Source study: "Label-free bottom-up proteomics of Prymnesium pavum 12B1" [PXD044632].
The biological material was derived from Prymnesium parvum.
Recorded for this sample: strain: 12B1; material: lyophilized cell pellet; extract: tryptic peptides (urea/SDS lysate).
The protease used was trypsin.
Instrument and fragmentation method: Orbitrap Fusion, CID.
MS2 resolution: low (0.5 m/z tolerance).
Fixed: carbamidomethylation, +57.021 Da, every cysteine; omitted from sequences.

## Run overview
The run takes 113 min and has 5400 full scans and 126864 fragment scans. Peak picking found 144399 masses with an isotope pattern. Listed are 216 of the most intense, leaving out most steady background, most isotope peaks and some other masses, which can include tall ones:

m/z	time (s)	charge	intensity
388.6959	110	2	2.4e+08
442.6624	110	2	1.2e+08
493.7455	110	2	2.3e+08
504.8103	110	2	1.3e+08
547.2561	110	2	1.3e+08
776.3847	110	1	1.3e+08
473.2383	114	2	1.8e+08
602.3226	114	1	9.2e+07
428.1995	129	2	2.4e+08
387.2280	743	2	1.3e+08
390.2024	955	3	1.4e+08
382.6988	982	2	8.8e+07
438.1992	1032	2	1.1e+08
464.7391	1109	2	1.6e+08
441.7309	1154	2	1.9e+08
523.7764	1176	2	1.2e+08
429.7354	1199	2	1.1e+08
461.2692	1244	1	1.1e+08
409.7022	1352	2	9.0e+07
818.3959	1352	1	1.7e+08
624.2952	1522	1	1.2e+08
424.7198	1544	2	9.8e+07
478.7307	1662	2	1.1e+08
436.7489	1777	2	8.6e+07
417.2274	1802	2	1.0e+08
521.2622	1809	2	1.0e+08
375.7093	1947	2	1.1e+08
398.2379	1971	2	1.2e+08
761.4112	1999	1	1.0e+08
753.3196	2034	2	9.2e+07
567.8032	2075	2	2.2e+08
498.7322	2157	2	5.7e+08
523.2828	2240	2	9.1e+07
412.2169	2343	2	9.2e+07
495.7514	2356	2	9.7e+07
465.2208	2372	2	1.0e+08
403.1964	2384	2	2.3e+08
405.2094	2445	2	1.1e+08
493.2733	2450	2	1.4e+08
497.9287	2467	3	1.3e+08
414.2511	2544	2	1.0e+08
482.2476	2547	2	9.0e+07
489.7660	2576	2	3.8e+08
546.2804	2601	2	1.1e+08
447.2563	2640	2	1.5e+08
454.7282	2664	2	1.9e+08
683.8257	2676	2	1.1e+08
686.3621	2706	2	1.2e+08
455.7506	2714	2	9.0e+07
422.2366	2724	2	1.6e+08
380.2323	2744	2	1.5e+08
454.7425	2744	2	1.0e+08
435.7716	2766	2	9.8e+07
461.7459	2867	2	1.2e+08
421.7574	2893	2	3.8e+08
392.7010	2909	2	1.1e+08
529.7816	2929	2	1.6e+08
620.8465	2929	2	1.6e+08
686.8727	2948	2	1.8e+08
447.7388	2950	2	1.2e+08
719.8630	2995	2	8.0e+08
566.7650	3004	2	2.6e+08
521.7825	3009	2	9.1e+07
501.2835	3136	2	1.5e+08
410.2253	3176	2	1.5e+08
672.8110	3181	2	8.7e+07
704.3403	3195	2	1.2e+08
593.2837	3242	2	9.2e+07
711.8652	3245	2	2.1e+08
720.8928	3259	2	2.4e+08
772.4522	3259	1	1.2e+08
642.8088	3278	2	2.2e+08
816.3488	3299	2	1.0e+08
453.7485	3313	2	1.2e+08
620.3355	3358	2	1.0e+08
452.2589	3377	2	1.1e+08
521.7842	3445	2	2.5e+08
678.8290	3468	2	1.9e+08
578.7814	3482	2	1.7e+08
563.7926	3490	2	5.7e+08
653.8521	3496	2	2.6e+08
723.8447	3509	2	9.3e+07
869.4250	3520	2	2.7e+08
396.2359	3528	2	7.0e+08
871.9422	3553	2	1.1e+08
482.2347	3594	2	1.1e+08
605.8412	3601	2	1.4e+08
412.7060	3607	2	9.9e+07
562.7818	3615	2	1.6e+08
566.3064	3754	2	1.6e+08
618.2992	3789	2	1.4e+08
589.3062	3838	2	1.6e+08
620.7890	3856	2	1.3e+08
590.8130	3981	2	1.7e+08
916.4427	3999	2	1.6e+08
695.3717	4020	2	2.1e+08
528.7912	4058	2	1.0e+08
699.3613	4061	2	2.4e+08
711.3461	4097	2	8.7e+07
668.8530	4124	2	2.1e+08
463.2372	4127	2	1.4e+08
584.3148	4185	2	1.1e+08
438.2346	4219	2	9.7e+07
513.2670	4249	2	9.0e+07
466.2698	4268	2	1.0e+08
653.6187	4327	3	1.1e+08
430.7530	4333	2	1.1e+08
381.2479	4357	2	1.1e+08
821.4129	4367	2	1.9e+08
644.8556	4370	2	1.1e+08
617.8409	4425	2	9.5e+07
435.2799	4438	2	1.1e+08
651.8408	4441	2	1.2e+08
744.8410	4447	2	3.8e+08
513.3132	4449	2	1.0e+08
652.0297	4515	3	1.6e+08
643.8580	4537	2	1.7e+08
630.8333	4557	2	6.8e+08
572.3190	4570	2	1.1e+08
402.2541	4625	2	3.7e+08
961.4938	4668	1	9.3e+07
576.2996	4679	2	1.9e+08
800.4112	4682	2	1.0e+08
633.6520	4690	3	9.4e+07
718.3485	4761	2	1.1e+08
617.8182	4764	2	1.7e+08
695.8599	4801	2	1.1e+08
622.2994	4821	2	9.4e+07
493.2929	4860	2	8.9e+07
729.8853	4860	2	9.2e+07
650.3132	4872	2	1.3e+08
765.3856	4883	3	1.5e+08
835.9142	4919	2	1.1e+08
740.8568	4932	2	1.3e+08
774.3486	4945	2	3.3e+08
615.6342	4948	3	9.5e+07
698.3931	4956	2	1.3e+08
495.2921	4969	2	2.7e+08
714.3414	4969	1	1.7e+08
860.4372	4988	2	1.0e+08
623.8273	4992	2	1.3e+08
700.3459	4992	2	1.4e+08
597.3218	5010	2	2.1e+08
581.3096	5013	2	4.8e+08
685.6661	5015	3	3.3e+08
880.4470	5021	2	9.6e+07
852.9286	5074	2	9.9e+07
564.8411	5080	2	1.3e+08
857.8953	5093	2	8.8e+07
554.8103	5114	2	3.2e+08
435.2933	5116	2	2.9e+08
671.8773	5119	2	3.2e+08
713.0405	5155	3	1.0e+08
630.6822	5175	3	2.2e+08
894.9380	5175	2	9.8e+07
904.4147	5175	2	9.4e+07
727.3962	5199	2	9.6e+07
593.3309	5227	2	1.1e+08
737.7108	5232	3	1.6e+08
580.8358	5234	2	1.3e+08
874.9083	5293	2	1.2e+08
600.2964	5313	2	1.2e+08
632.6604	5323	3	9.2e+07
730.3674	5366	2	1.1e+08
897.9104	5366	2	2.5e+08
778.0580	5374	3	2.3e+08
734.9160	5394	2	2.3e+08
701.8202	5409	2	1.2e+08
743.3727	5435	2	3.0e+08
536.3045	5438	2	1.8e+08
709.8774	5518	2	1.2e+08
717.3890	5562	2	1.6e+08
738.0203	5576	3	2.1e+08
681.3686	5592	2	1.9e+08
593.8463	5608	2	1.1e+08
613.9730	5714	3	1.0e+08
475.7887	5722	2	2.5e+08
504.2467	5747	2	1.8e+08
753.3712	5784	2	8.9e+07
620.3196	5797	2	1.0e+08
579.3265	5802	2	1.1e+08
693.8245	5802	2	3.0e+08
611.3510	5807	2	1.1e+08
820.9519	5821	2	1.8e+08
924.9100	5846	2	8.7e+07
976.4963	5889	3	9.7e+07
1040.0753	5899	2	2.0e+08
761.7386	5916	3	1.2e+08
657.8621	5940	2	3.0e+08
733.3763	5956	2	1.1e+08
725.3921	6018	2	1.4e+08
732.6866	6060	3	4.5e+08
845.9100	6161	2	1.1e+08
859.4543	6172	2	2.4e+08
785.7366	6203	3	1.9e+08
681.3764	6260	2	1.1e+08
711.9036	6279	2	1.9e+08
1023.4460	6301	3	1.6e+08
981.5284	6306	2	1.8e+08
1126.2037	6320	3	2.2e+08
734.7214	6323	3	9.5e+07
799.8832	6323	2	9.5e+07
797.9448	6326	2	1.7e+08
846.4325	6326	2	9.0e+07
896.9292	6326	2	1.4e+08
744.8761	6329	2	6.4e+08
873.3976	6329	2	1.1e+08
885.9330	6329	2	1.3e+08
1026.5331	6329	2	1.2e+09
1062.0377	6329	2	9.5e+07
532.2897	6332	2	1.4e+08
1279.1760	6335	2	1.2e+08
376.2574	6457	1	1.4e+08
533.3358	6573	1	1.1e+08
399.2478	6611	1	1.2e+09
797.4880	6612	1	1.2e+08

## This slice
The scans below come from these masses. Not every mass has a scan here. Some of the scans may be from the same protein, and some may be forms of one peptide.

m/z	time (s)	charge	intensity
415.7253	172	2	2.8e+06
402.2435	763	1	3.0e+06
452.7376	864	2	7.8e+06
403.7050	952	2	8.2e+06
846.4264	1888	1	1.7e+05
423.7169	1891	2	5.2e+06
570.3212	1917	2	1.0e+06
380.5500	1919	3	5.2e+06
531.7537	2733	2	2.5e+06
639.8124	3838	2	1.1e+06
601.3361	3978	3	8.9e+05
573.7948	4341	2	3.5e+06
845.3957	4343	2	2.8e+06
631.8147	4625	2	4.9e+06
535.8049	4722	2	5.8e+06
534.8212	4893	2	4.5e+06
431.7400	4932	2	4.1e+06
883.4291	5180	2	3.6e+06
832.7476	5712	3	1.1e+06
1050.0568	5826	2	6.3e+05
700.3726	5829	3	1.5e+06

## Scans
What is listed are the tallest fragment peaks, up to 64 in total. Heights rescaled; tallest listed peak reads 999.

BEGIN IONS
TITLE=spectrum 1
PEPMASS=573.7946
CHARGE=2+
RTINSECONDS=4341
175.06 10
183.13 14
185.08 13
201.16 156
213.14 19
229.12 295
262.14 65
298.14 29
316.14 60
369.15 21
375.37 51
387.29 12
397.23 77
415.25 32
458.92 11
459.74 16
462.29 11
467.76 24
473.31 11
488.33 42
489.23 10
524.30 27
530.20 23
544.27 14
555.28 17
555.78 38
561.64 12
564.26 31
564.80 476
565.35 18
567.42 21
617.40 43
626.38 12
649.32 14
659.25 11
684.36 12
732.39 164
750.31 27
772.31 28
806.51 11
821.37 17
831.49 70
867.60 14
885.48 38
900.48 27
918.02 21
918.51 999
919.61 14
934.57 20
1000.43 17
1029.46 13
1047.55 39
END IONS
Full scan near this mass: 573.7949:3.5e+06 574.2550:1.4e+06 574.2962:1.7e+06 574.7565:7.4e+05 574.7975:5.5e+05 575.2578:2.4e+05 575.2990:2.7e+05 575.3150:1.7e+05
Candidates:
1) VESVDELIDK	0.99
Fragment ions:
- 262.14: y2
- 375.37: y3
- 488.33: y4
- 617.40: y5
- 732.39: y6
- 831.49: y7
- 918.51: y8
- 1047.55: y9
- 524.30: y9²⁺
- 229.12: b2
- 316.14: b3
- 415.25: b4
- 530.20: b5
- 772.31: b7
- 885.48: b8
- 900.48: y8-H2O
- 298.14: b3-H2O
- 397.23: b4-H2O
- 201.16: a2
- 564.80: prec-H2O²⁺
- 489.23: y4 isotope
- 919.61: y8 isotope

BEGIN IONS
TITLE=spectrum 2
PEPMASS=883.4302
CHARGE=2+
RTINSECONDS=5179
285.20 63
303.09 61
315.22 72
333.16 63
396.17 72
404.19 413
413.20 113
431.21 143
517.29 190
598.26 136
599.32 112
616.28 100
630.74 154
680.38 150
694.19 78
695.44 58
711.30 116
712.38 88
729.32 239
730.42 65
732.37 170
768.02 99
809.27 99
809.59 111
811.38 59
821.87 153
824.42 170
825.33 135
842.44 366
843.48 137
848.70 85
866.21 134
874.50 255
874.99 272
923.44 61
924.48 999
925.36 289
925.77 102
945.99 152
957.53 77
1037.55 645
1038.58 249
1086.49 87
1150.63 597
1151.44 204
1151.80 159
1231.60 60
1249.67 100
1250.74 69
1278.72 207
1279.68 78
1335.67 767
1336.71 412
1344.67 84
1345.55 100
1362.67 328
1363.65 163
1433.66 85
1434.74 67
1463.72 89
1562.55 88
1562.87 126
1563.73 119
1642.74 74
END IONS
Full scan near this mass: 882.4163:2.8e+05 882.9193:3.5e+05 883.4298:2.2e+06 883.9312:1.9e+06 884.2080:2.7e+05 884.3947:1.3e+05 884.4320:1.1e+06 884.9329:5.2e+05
Candidates:
1) SGSAQGQLIDEYIAEGK	0.99
Fragment ions:
- 333.16: y3
- 404.19: y4
- 517.29: y5
- 680.38: y6
- 809.59: y7
- 924.48: y8
- 1037.55: y9
- 1150.63: y10
- 1278.72: y11
- 1335.67: y12
- 1463.72: y13
- 732.37: y13²⁺
- 768.02: y14²⁺
- 811.38: y15²⁺
- 303.09: b4
- 431.21: b5
- 616.28: b7
- 729.32: b8
- 842.44: b9
- 957.53: b10
- 1086.49: b11
- 1249.67: b12
- 1362.67: b13
- 1433.66: b14
- 1562.87: b15
- 315.22: y3-H2O
- 285.20: b4-H2O
- 413.20: b5-H2O
- 598.26: b7-H2O
- 711.30: b8-H2O
- 824.42: b9-H2O
- 1231.60: b12-H2O
- 1344.67: b13-H2O
- 1345.55: b13-NH3
- 874.50: prec-H2O²⁺
- 730.42: b8 isotope
- 843.48: b9 isotope
- 925.36: y8 isotope
- 1038.58: y9 isotope
- 1151.44: y10 isotope
- 1250.74: b12 isotope
- 1279.68: y11 isotope
- 1336.71: y12 isotope
- 1363.65: b13 isotope
- 1434.74: b14 isotope
- 1563.73: b15 isotope

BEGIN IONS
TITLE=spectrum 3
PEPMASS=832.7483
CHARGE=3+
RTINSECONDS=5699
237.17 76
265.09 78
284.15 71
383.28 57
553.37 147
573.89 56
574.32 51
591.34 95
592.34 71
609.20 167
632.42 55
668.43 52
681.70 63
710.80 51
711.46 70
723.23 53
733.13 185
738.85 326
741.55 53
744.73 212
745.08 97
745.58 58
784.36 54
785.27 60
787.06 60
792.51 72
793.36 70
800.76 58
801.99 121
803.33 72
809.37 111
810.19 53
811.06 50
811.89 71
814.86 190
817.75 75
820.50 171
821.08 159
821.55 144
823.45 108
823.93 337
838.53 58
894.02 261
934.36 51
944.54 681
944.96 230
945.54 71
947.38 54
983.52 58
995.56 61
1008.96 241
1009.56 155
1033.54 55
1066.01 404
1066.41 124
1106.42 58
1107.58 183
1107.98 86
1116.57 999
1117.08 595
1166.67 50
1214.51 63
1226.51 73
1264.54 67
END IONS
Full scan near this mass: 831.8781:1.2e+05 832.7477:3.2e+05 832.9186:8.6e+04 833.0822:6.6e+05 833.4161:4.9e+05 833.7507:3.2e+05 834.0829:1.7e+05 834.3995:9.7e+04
Candidates:
1) TYTNETQPILAYYEQQGLVHK	0.99
Fragment ions:
- 284.15: y2
- 383.28: y3
- 553.37: y5
- 809.37: y7
- 1264.54: y10
- 668.43: y11²⁺
- 894.02: y15²⁺
- 944.54: y16²⁺
- 1008.96: y17²⁺
- 1066.01: y18²⁺
- 1116.57: y19²⁺
- 744.73: y19³⁺
- 265.09: b2
- 609.20: b5
- 821.08: y14-H2O²⁺
- 591.34: b5-H2O
- 237.17: a2
- 1107.98: y19-NH3²⁺ or y19-H2O²⁺
- 810.19: y7 isotope

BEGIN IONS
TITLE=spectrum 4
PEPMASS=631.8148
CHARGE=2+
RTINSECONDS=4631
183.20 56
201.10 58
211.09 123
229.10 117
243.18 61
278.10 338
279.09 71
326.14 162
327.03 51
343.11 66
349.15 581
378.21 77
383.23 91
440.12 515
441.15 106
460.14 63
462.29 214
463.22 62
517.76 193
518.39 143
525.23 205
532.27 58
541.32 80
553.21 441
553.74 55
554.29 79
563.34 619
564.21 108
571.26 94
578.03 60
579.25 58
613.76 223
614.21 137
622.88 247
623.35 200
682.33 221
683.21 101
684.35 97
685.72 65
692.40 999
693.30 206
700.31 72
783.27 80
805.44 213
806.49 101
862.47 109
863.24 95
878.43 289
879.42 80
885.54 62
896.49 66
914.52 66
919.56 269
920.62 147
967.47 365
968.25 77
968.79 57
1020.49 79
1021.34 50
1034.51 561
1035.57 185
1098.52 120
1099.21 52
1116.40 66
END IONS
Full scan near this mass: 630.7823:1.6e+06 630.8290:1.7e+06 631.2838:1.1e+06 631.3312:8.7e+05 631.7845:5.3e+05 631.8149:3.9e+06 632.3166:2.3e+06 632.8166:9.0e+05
Candidates:
1) EVDGGLETLAMK	0.99
Fragment ions:
- 278.10: y2
- 349.15: y3
- 462.29: y4
- 563.34: y5
- 692.40: y6
- 805.44: y7
- 862.47: y8
- 919.56: y9
- 1034.51: y10
- 517.76: y10²⁺
- 229.10: b2
- 571.26: b6
- 700.31: b7
- 914.52: b9
- 1116.40: b11
- 211.09: b2-H2O
- 326.14: b3-H2O
- 383.23: b4-H2O
- 440.12: b5-H2O
- 553.21: b6-H2O
- 682.33: b7-H2O
- 783.27: b8-H2O
- 896.49: b9-H2O
- 967.47: b10-H2O
- 1098.52: b11-H2O
- 201.10: a2
- 622.88: prec-H2O²⁺
- 441.15: b5-H2O isotope
- 463.22: y4 isotope
- 564.21: y5 isotope
- 683.21: b7-H2O isotope
- 693.30: y6 isotope
- 806.49: y7 isotope
- 920.62: y9 isotope
- 1035.57: y10 isotope

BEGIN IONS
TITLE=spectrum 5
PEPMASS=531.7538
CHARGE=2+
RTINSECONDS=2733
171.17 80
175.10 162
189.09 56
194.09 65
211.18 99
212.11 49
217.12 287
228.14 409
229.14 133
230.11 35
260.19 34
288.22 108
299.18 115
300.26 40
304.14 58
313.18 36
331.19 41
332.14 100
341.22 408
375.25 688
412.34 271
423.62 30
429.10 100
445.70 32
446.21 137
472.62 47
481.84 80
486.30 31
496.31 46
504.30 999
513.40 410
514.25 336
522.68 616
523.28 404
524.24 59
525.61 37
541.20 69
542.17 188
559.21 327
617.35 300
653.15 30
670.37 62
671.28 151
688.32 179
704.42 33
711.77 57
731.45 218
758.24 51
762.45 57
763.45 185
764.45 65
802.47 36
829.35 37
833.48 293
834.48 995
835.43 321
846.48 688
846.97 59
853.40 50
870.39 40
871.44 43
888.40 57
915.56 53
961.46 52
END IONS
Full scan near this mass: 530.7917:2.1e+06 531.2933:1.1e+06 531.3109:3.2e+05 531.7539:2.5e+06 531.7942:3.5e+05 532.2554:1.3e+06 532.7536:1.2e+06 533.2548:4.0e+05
Candidates:
1) TDDNLESIR	0.99
Fragment ions:
- 175.10: y1
- 288.22: y2
- 375.25: y3
- 504.30: y4
- 617.35: y5
- 731.45: y6
- 846.48: y7
- 961.46: y8
- 217.12: b2
- 332.14: b3
- 446.21: b4
- 559.21: b5
- 688.32: b6
- 888.40: b8
- 486.30: y4-H2O
- 829.35: y7-NH3
- 429.10: b4-NH3
- 541.20: b5-H2O
- 542.17: b5-NH3
- 670.37: b6-H2O
- 671.28: b6-NH3
- 758.24: b7-NH3
- 870.39: b8-H2O
- 871.44: b8-NH3
- 189.09: a2
- 304.14: a3
- 522.68: prec-H2O²⁺

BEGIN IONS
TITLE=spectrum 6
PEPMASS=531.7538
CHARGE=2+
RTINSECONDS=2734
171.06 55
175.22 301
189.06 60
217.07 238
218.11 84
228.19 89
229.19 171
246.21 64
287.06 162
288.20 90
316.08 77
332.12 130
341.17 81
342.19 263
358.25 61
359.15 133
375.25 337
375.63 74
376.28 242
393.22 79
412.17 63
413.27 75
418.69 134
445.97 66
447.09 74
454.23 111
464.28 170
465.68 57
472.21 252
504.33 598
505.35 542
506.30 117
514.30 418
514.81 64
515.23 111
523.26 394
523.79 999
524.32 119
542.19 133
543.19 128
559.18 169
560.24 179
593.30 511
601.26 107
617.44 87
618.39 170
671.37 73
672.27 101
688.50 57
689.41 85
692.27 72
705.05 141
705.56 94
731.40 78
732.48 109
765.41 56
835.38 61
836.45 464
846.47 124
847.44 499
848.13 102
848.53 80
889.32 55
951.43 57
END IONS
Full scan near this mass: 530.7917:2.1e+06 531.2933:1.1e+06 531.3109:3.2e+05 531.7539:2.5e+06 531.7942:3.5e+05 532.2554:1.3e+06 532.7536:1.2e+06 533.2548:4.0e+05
The same precursor as scan 5 and at about the same time. Shared peaks include that scan's b5, y1, y2, y3, y4, y5, y6 and y7.
Candidates:
1) TDDNLESIR	0.99
Fragment ions:
- 175.22: y1
- 288.20: y2
- 375.25: y3
- 504.33: y4
- 617.44: y5
- 731.40: y6
- 846.47: y7
- 217.07: b2
- 332.12: b3
- 559.18: b5
- 358.25: y3-NH3
- 542.19: b5-NH3
- 671.37: b6-NH3
- 189.06: a2

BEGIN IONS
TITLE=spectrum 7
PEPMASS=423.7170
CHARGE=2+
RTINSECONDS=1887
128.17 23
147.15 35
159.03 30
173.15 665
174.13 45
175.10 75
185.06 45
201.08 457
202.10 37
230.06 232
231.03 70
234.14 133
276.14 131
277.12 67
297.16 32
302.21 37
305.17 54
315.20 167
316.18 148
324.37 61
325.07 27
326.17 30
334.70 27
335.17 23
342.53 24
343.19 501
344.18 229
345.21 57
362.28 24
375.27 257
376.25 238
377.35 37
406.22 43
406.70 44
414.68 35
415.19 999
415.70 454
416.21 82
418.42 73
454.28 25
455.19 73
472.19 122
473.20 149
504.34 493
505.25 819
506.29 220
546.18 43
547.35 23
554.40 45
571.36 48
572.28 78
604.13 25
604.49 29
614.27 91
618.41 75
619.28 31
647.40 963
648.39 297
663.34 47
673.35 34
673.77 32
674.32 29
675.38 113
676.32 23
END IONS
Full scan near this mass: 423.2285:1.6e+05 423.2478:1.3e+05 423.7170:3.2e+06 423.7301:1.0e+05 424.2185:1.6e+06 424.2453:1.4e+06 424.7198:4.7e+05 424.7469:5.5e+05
Candidates:
1) DGGLEVTR	0.99
Fragment ions:
- 175.10: y1
- 276.14: y2
- 375.27: y3
- 504.34: y4
- 173.15: b2
- 230.06: b3
- 343.19: b4
- 472.19: b5
- 571.36: b6
- 325.07: b4-H2O
- 454.28: b5-H2O
- 315.20: a4
- 415.19: prec-H2O²⁺
- 415.70: prec-NH3²⁺

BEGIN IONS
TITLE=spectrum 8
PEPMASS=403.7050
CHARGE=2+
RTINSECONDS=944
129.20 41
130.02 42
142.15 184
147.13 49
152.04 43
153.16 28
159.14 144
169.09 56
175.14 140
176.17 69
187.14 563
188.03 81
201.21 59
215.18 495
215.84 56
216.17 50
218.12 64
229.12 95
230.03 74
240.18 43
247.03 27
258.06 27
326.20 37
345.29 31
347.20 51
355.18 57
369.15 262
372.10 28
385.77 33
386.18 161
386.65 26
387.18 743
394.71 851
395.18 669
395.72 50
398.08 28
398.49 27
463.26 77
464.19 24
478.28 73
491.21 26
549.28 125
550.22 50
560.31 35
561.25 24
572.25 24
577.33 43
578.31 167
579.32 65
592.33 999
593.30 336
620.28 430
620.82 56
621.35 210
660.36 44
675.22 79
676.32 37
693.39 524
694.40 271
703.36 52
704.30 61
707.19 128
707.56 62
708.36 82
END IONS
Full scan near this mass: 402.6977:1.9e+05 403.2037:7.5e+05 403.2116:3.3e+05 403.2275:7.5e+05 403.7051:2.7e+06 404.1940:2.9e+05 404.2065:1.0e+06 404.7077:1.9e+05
Candidates:
1) VSAAMAEK	0.90
Fragment ions:
- 147.13: y1
- 347.20: y3
- 478.28: y4
- 549.28: y5
- 620.28: y6
- 707.19: y7
- 187.14: b2
- 660.36: b7
- 169.09: b2-H2O
- 240.18: b3-H2O
- 159.14: a2
- 394.71: prec-H2O²⁺
- 550.22: y5 isotope

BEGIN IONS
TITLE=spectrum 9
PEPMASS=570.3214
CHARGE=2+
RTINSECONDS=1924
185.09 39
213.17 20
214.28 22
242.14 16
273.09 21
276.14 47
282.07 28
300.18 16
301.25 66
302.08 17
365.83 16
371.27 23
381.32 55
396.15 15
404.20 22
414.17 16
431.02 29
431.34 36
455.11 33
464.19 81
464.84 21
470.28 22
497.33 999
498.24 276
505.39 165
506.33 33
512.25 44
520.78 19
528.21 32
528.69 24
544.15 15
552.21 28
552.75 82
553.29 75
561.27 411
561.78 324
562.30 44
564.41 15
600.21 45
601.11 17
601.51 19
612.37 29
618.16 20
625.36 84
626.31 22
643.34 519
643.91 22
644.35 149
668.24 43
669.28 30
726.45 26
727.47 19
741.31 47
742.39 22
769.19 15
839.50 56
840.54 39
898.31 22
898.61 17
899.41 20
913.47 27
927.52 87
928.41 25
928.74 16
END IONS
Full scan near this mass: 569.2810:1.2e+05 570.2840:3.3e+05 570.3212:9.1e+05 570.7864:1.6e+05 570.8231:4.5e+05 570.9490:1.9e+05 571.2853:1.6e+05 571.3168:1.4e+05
Candidates:
1) VLSVEDPPKR	0.99
Fragment ions:
- 497.33: y4
- 612.37: y5
- 741.31: y6
- 927.52: y8
- 464.19: y8²⁺
- 213.17: b2
- 643.34: b6
- 381.32: b4-H2O
- 625.36: b6-H2O
- 185.09: a2
- 561.27: prec-H2O²⁺
- 498.24: y4 isotope
- 626.31: b6-H2O isotope
- 742.39: y6 isotope
- 928.41: y8 isotope

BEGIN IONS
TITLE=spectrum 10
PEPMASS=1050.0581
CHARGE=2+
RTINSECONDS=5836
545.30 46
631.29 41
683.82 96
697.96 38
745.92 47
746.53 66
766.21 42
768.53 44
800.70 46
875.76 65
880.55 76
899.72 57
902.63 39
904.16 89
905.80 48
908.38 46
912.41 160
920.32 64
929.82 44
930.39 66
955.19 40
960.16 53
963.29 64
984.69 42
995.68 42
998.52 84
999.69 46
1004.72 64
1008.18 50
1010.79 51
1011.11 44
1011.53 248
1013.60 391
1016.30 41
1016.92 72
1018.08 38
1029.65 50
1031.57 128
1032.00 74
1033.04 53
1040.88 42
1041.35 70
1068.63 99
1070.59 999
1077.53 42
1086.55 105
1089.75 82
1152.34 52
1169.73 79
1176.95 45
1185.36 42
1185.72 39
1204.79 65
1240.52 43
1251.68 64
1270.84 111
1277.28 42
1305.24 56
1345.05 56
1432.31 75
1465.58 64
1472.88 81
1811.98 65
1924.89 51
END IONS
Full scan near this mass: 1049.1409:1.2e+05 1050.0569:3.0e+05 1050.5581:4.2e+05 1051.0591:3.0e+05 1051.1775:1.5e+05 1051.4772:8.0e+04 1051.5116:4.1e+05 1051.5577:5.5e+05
Candidates:
1) VATEIIAMTVGPTAAQEQLR	0.90
Fragment ions:
- 545.30: y4
- 1013.60: y9
- 1070.59: y10
- 1169.73: y11
- 1270.84: y12
- 1472.88: y14
- 930.39: b9
- 1029.65: b10
- 1086.55: b11
- 1811.98: b18
- 1924.89: b19
- 995.68: y9-H2O
- 912.41: b9-H2O
- 1011.53: b10-H2O
- 1068.63: b11-H2O
- 902.63: a9

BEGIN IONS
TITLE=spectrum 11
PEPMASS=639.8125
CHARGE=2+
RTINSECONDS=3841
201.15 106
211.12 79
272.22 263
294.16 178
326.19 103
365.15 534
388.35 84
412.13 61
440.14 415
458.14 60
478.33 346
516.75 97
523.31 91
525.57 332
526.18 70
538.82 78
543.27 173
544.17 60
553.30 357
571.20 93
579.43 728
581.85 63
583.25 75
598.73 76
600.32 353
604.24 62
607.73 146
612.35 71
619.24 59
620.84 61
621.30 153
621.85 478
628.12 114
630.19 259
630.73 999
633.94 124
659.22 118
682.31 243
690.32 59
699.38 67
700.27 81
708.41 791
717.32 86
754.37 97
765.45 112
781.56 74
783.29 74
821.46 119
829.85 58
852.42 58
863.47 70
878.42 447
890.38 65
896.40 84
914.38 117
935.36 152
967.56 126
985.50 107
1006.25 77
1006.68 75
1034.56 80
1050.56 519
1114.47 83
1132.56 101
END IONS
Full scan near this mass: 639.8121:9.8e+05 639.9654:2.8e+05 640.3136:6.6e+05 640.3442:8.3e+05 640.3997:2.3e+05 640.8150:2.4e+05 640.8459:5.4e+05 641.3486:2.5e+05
Relative to scan 4, this peptide measures about 16.00 Da heavier. Shared peaks include scan 4's b6, b7 and b9. Shifted by that mass: that scan's b11 to 1132.56, y2 to 294.16, y3 to 365.15, y4 to 478.33, y5 to 579.43.
Candidates:
1) EVDGGLETLAM[Oxidation]K	0.99
Fragment ions:
- 294.16: y2
- 365.15: y3
- 478.33: y4
- 579.43: y5
- 708.41: y6
- 821.46: y7
- 878.42: y8
- 935.36: y9
- 1050.56: y10
- 458.14: b5
- 571.20: b6
- 700.27: b7
- 914.38: b9
- 985.50: b10
- 1132.56: b11
- 690.32: y6-H2O
- 516.75: y10-H2O²⁺
- 211.12: b2-H2O
- 326.19: b3-H2O
- 440.14: b5-H2O
- 553.30: b6-H2O
- 682.31: b7-H2O
- 783.29: b8-H2O
- 896.40: b9-H2O
- 967.56: b10-H2O
- 1114.47: b11-H2O
- 201.15: a2
- 543.27: a6
- 630.73: prec-H2O²⁺

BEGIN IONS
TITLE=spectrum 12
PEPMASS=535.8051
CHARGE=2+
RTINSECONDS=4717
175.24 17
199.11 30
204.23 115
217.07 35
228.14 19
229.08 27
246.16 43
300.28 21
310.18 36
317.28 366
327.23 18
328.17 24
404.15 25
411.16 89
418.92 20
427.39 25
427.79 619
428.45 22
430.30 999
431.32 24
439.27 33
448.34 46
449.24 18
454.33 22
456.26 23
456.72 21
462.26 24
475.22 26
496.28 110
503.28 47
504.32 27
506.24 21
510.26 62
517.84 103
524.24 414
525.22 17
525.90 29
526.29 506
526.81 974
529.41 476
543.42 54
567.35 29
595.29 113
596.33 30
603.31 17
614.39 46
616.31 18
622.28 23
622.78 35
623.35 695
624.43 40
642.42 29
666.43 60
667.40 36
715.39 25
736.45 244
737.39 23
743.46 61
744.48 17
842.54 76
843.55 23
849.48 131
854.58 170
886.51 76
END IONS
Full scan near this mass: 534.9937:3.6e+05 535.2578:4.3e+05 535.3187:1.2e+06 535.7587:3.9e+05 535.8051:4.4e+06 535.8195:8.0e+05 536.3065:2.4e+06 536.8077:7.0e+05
Candidates:
1) ESPDLVILGK	0.99
Fragment ions:
- 204.23: y2
- 317.28: y3
- 430.30: y4
- 529.41: y5
- 642.42: y6
- 854.58: y8
- 427.79: y8²⁺
- 217.07: b2
- 300.28: y3-NH3
- 199.11: b2-H2O
- 411.16: b4-H2O
- 524.24: b5-H2O
- 623.35: b6-H2O
- 736.45: b7-H2O
- 849.48: b8-H2O
- 526.81: prec-H2O²⁺
- 431.32: y4 isotope
- 624.43: b6-H2O isotope
- 737.39: b7-H2O isotope

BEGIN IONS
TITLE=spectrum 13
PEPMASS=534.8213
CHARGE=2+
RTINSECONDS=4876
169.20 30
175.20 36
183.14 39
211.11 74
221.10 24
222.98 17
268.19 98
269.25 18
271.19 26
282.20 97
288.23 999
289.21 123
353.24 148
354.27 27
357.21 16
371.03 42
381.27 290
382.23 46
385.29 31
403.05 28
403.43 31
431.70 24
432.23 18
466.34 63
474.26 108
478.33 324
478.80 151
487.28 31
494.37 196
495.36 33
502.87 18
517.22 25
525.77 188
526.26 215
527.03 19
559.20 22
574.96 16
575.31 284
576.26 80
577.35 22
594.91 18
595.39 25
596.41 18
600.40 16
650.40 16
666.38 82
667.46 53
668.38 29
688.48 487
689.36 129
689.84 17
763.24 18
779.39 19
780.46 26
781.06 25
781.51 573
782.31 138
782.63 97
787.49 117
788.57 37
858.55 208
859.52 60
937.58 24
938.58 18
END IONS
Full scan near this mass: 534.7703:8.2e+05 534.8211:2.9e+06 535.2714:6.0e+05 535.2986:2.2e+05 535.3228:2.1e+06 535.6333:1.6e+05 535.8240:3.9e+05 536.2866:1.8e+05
Candidates:
1) LPAVITADLR	0.99
Fragment ions:
- 175.20: y1
- 288.23: y2
- 474.26: y4
- 575.31: y5
- 688.48: y6
- 787.49: y7
- 858.55: y8
- 478.33: y9²⁺
- 211.11: b2
- 282.20: b3
- 381.27: b4
- 494.37: b5
- 595.39: b6
- 666.38: b7
- 781.51: b8
- 271.19: y2-NH3
- 937.58: y9-H2O
- 183.14: a2
- 353.24: a4
- 466.34: a5
- 525.77: prec-H2O²⁺
- 382.23: b4 isotope
- 495.36: b5 isotope
- 576.26: y5 isotope
- 689.36: y6 isotope
- 782.31: b8 isotope
- 788.57: y7 isotope
- 859.52: y8 isotope

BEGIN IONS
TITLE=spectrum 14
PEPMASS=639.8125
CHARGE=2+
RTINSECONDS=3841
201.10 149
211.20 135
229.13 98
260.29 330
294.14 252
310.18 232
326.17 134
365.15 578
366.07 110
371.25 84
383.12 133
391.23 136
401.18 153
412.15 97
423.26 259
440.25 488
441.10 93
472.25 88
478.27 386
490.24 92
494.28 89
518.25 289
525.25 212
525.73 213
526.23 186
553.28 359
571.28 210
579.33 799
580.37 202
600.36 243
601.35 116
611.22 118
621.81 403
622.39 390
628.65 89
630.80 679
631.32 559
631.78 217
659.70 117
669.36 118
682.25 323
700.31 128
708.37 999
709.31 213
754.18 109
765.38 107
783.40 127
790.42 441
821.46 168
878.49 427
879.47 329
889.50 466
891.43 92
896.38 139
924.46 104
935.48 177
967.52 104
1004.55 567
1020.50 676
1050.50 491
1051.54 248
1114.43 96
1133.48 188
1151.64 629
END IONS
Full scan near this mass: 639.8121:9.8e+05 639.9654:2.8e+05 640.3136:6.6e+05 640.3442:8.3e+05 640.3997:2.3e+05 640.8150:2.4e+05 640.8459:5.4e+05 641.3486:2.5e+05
Same precursor as scan 11 and at about the same time. The peaks in common include scan 11's y3, y4, y5, y6, y7, y8, y9 and y10.
Candidates:
1) EVDGGLETLAM[Oxidation]K	0.99
Fragment ions:
- 294.14: y2
- 365.15: y3
- 478.27: y4
- 579.33: y5
- 708.37: y6
- 821.46: y7
- 878.49: y8
- 935.48: y9
- 1050.50: y10
- 525.73: y10²⁺
- 229.13: b2
- 401.18: b4
- 571.28: b6
- 700.31: b7
- 211.20: b2-H2O
- 326.17: b3-H2O
- 383.12: b4-H2O
- 553.28: b6-H2O
- 682.25: b7-H2O
- 783.40: b8-H2O
- 896.38: b9-H2O
- 967.52: b10-H2O
- 1114.43: b11-H2O
- 201.10: a2
- 630.80: prec-H2O²⁺
- 366.07: y3 isotope
- 580.37: y5 isotope
- 709.31: y6 isotope
- 1051.54: y10 isotope

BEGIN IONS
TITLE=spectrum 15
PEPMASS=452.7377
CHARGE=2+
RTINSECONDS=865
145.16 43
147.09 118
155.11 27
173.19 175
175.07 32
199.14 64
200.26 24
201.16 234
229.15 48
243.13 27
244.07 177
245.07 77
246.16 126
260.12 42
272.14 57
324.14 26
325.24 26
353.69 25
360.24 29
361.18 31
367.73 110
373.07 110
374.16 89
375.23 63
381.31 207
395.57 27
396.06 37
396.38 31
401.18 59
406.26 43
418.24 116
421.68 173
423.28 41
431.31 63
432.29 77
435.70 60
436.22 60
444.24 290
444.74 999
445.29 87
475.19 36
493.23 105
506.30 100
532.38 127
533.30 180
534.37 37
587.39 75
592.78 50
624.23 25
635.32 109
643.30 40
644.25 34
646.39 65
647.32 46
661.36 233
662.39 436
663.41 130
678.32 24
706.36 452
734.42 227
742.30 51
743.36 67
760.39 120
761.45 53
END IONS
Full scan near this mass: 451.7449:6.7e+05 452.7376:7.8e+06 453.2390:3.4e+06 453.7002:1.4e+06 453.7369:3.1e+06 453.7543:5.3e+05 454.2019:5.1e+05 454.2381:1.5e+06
Candidates:
1) SGVETANVK	0.99
Fragment ions:
- 147.09: y1
- 246.16: y2
- 360.24: y3
- 431.31: y4
- 532.38: y5
- 661.36: y6
- 760.39: y7
- 145.16: b2
- 244.07: b3
- 373.07: b4
- 229.15: y2-NH3
- 643.30: y6-H2O
- 742.30: y7-H2O
- 743.36: y7-NH3
- 761.45: y7 isotope

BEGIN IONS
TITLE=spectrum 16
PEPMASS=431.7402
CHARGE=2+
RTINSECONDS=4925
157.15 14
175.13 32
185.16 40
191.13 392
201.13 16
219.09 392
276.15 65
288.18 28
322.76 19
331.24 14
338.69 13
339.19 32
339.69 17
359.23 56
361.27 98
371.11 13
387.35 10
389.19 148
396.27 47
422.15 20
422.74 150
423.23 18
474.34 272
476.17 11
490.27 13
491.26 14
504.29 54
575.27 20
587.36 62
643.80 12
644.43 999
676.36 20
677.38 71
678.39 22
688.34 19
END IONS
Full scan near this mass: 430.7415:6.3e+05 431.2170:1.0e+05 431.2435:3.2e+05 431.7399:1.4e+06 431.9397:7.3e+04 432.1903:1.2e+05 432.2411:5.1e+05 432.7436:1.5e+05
Candidates:
1) AFGLDALR	0.99
Fragment ions:
- 175.13: y1
- 288.18: y2
- 359.23: y3
- 474.34: y4
- 587.36: y5
- 644.43: y6
- 396.27: y7²⁺
- 219.09: b2
- 276.15: b3
- 389.19: b4
- 504.29: b5
- 575.27: b6
- 688.34: b7
- 191.13: a2
- 361.27: a4
- 422.74: prec-H2O²⁺

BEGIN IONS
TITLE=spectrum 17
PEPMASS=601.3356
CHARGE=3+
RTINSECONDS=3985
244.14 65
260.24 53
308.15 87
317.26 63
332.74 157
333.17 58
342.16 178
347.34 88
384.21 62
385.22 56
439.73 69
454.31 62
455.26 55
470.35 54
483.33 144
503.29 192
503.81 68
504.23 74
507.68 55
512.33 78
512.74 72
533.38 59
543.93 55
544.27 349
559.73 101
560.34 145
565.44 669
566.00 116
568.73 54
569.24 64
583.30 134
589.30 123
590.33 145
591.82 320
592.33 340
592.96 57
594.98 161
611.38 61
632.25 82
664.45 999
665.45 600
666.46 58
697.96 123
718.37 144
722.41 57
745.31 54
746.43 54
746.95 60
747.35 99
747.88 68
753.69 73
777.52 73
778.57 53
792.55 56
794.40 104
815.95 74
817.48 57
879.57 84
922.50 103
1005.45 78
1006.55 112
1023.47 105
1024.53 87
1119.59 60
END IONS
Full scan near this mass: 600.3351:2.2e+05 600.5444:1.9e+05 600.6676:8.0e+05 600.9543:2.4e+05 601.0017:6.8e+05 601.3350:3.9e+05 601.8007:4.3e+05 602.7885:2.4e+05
Candidates:
1) AVHVVTDAETLPIHVAK via the M+2 peak	0.99
Fragment ions:
- 317.26: y3
- 454.31: y4
- 664.45: y6
- 332.74: y6²⁺
- 777.52: y7
- 439.73: y8²⁺
- 747.35: y14²⁺
- 544.27: y15³⁺
- 308.15: b3
- 722.41: b7
- 922.50: b9
- 1023.47: b10
- 512.33: b10²⁺
- 568.73: b11²⁺
- 589.30: b6-H2O
- 503.29: b10-H2O²⁺
- 559.73: b11-H2O²⁺
- 594.98: prec-H2O³⁺
- 1024.53: b10 isotope

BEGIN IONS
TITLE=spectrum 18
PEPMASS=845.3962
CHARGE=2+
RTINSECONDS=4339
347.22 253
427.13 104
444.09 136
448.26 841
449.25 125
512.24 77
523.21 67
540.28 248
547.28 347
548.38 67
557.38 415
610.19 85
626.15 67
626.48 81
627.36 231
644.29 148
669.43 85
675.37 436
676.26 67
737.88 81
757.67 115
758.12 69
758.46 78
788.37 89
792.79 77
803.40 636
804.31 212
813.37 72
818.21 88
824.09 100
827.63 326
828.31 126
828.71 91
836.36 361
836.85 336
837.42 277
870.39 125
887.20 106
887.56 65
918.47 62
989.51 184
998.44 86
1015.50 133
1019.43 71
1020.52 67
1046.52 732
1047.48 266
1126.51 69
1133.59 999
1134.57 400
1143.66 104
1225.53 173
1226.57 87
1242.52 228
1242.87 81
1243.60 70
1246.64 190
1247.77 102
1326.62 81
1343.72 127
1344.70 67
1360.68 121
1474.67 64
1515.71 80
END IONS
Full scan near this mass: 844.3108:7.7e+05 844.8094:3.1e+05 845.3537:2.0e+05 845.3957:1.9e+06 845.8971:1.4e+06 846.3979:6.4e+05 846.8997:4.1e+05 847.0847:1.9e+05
Candidates:
1) NTNNLSGWQQVTGDR	0.99
Fragment ions:
- 347.22: y3
- 448.26: y4
- 547.28: y5
- 675.37: y6
- 803.40: y7
- 989.51: y8
- 1046.52: y9
- 1133.59: y10
- 1246.64: y11
- 1360.68: y12
- 1474.67: y13
- 737.88: y13²⁺
- 788.37: y14²⁺
- 444.09: b4
- 557.38: b5
- 644.29: b6
- 887.56: b8
- 1015.50: b9
- 1143.66: b10
- 1242.52: b11
- 1343.72: b12
- 1515.71: b14
- 427.13: b4-NH3
- 540.28: b5-NH3
- 627.36: b6-NH3
- 870.39: b8-NH3
- 998.44: b9-NH3
- 1126.51: b10-NH3
- 1225.53: b11-NH3
- 1326.62: b12-NH3
- 836.36: prec-H2O²⁺
- 449.25: y4 isotope
- 548.38: y5 isotope
- 676.26: y6 isotope
- 804.31: y7 isotope
- 1047.48: y9 isotope
- 1134.57: y10 isotope
- 1226.57: b11-NH3 isotope
- 1247.77: y11 isotope
- 1344.70: b12 isotope

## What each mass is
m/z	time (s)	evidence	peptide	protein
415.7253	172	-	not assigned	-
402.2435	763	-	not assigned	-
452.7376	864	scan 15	SGVETANVK	Electron transfer flavoprotein subunit beta (A0AB34K805)
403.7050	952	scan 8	VSAAMAEK	UMP-CMP kinase (A0AB34IH69)
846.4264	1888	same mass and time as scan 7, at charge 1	DGGLEVTR	Electron transfer flavoprotein subunit beta (A0AB34K805)
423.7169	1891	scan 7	DGGLEVTR	Electron transfer flavoprotein subunit beta (A0AB34K805)
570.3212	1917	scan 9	VLSVEDPPKR	Electron transfer flavoprotein subunit beta (A0AB34K805)
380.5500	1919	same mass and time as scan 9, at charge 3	VLSVEDPPKR	Electron transfer flavoprotein subunit beta (A0AB34K805)
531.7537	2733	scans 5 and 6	TDDNLESIR	UMP-CMP kinase (A0AB34IH69)
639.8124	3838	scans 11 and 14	EVDGGLETLAM[Oxidation]K	Electron transfer flavoprotein subunit beta (A0AB34K805)
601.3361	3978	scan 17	AVHVVTDAETLPIHVAK via the M+2 peak	Electron transfer flavoprotein subunit beta (A0AB34K805)
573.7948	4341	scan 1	VESVDELIDK	Electron transfer flavoprotein subunit beta (A0AB34K805)
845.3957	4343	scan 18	NTNNLSGWQQVTGDR	UMP-CMP kinase (A0AB34IH69)
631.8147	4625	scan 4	EVDGGLETLAMK	Electron transfer flavoprotein subunit beta (A0AB34K805)
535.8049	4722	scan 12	ESPDLVILGK	Electron transfer flavoprotein subunit beta (A0AB34K805)
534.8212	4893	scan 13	LPAVITADLR	Electron transfer flavoprotein subunit beta (A0AB34K805)
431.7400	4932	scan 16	AFGLDALR	UMP-CMP kinase (A0AB34IH69)
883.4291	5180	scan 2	SGSAQGQLIDEYIAEGK	UMP-CMP kinase (A0AB34IH69)
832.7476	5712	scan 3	TYTNETQPILAYYEQQGLVHK	UMP-CMP kinase (A0AB34IH69)
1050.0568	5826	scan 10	VATEIIAMTVGPTAAQEQLR	Electron transfer flavoprotein subunit beta (A0AB34K805)
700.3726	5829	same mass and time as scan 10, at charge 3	VATEIIAMTVGPTAAQEQLR	Electron transfer flavoprotein subunit beta (A0AB34K805)

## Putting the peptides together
- Scans 1, 4, 7, 9, 10, 11, 12, 13, 14, 15 and 17: 9 peptides of Electron transfer flavoprotein subunit beta (AB1Y20_001528, A0AB34K805). These scans cover residues 42-50, 72-91, 101-117, 126-135, 168-197, 235-244 and 250-259 of its 268 residues.
- Scans 2, 3, 5, 6, 8, 16 and 18: 6 peptides of UMP-CMP kinase (AB1Y20_013630, A0AB34IH69). These scans cover residues 48-55, 130-146, 177-191, 221-229, 234-254 and 332-339 of its 342 residues.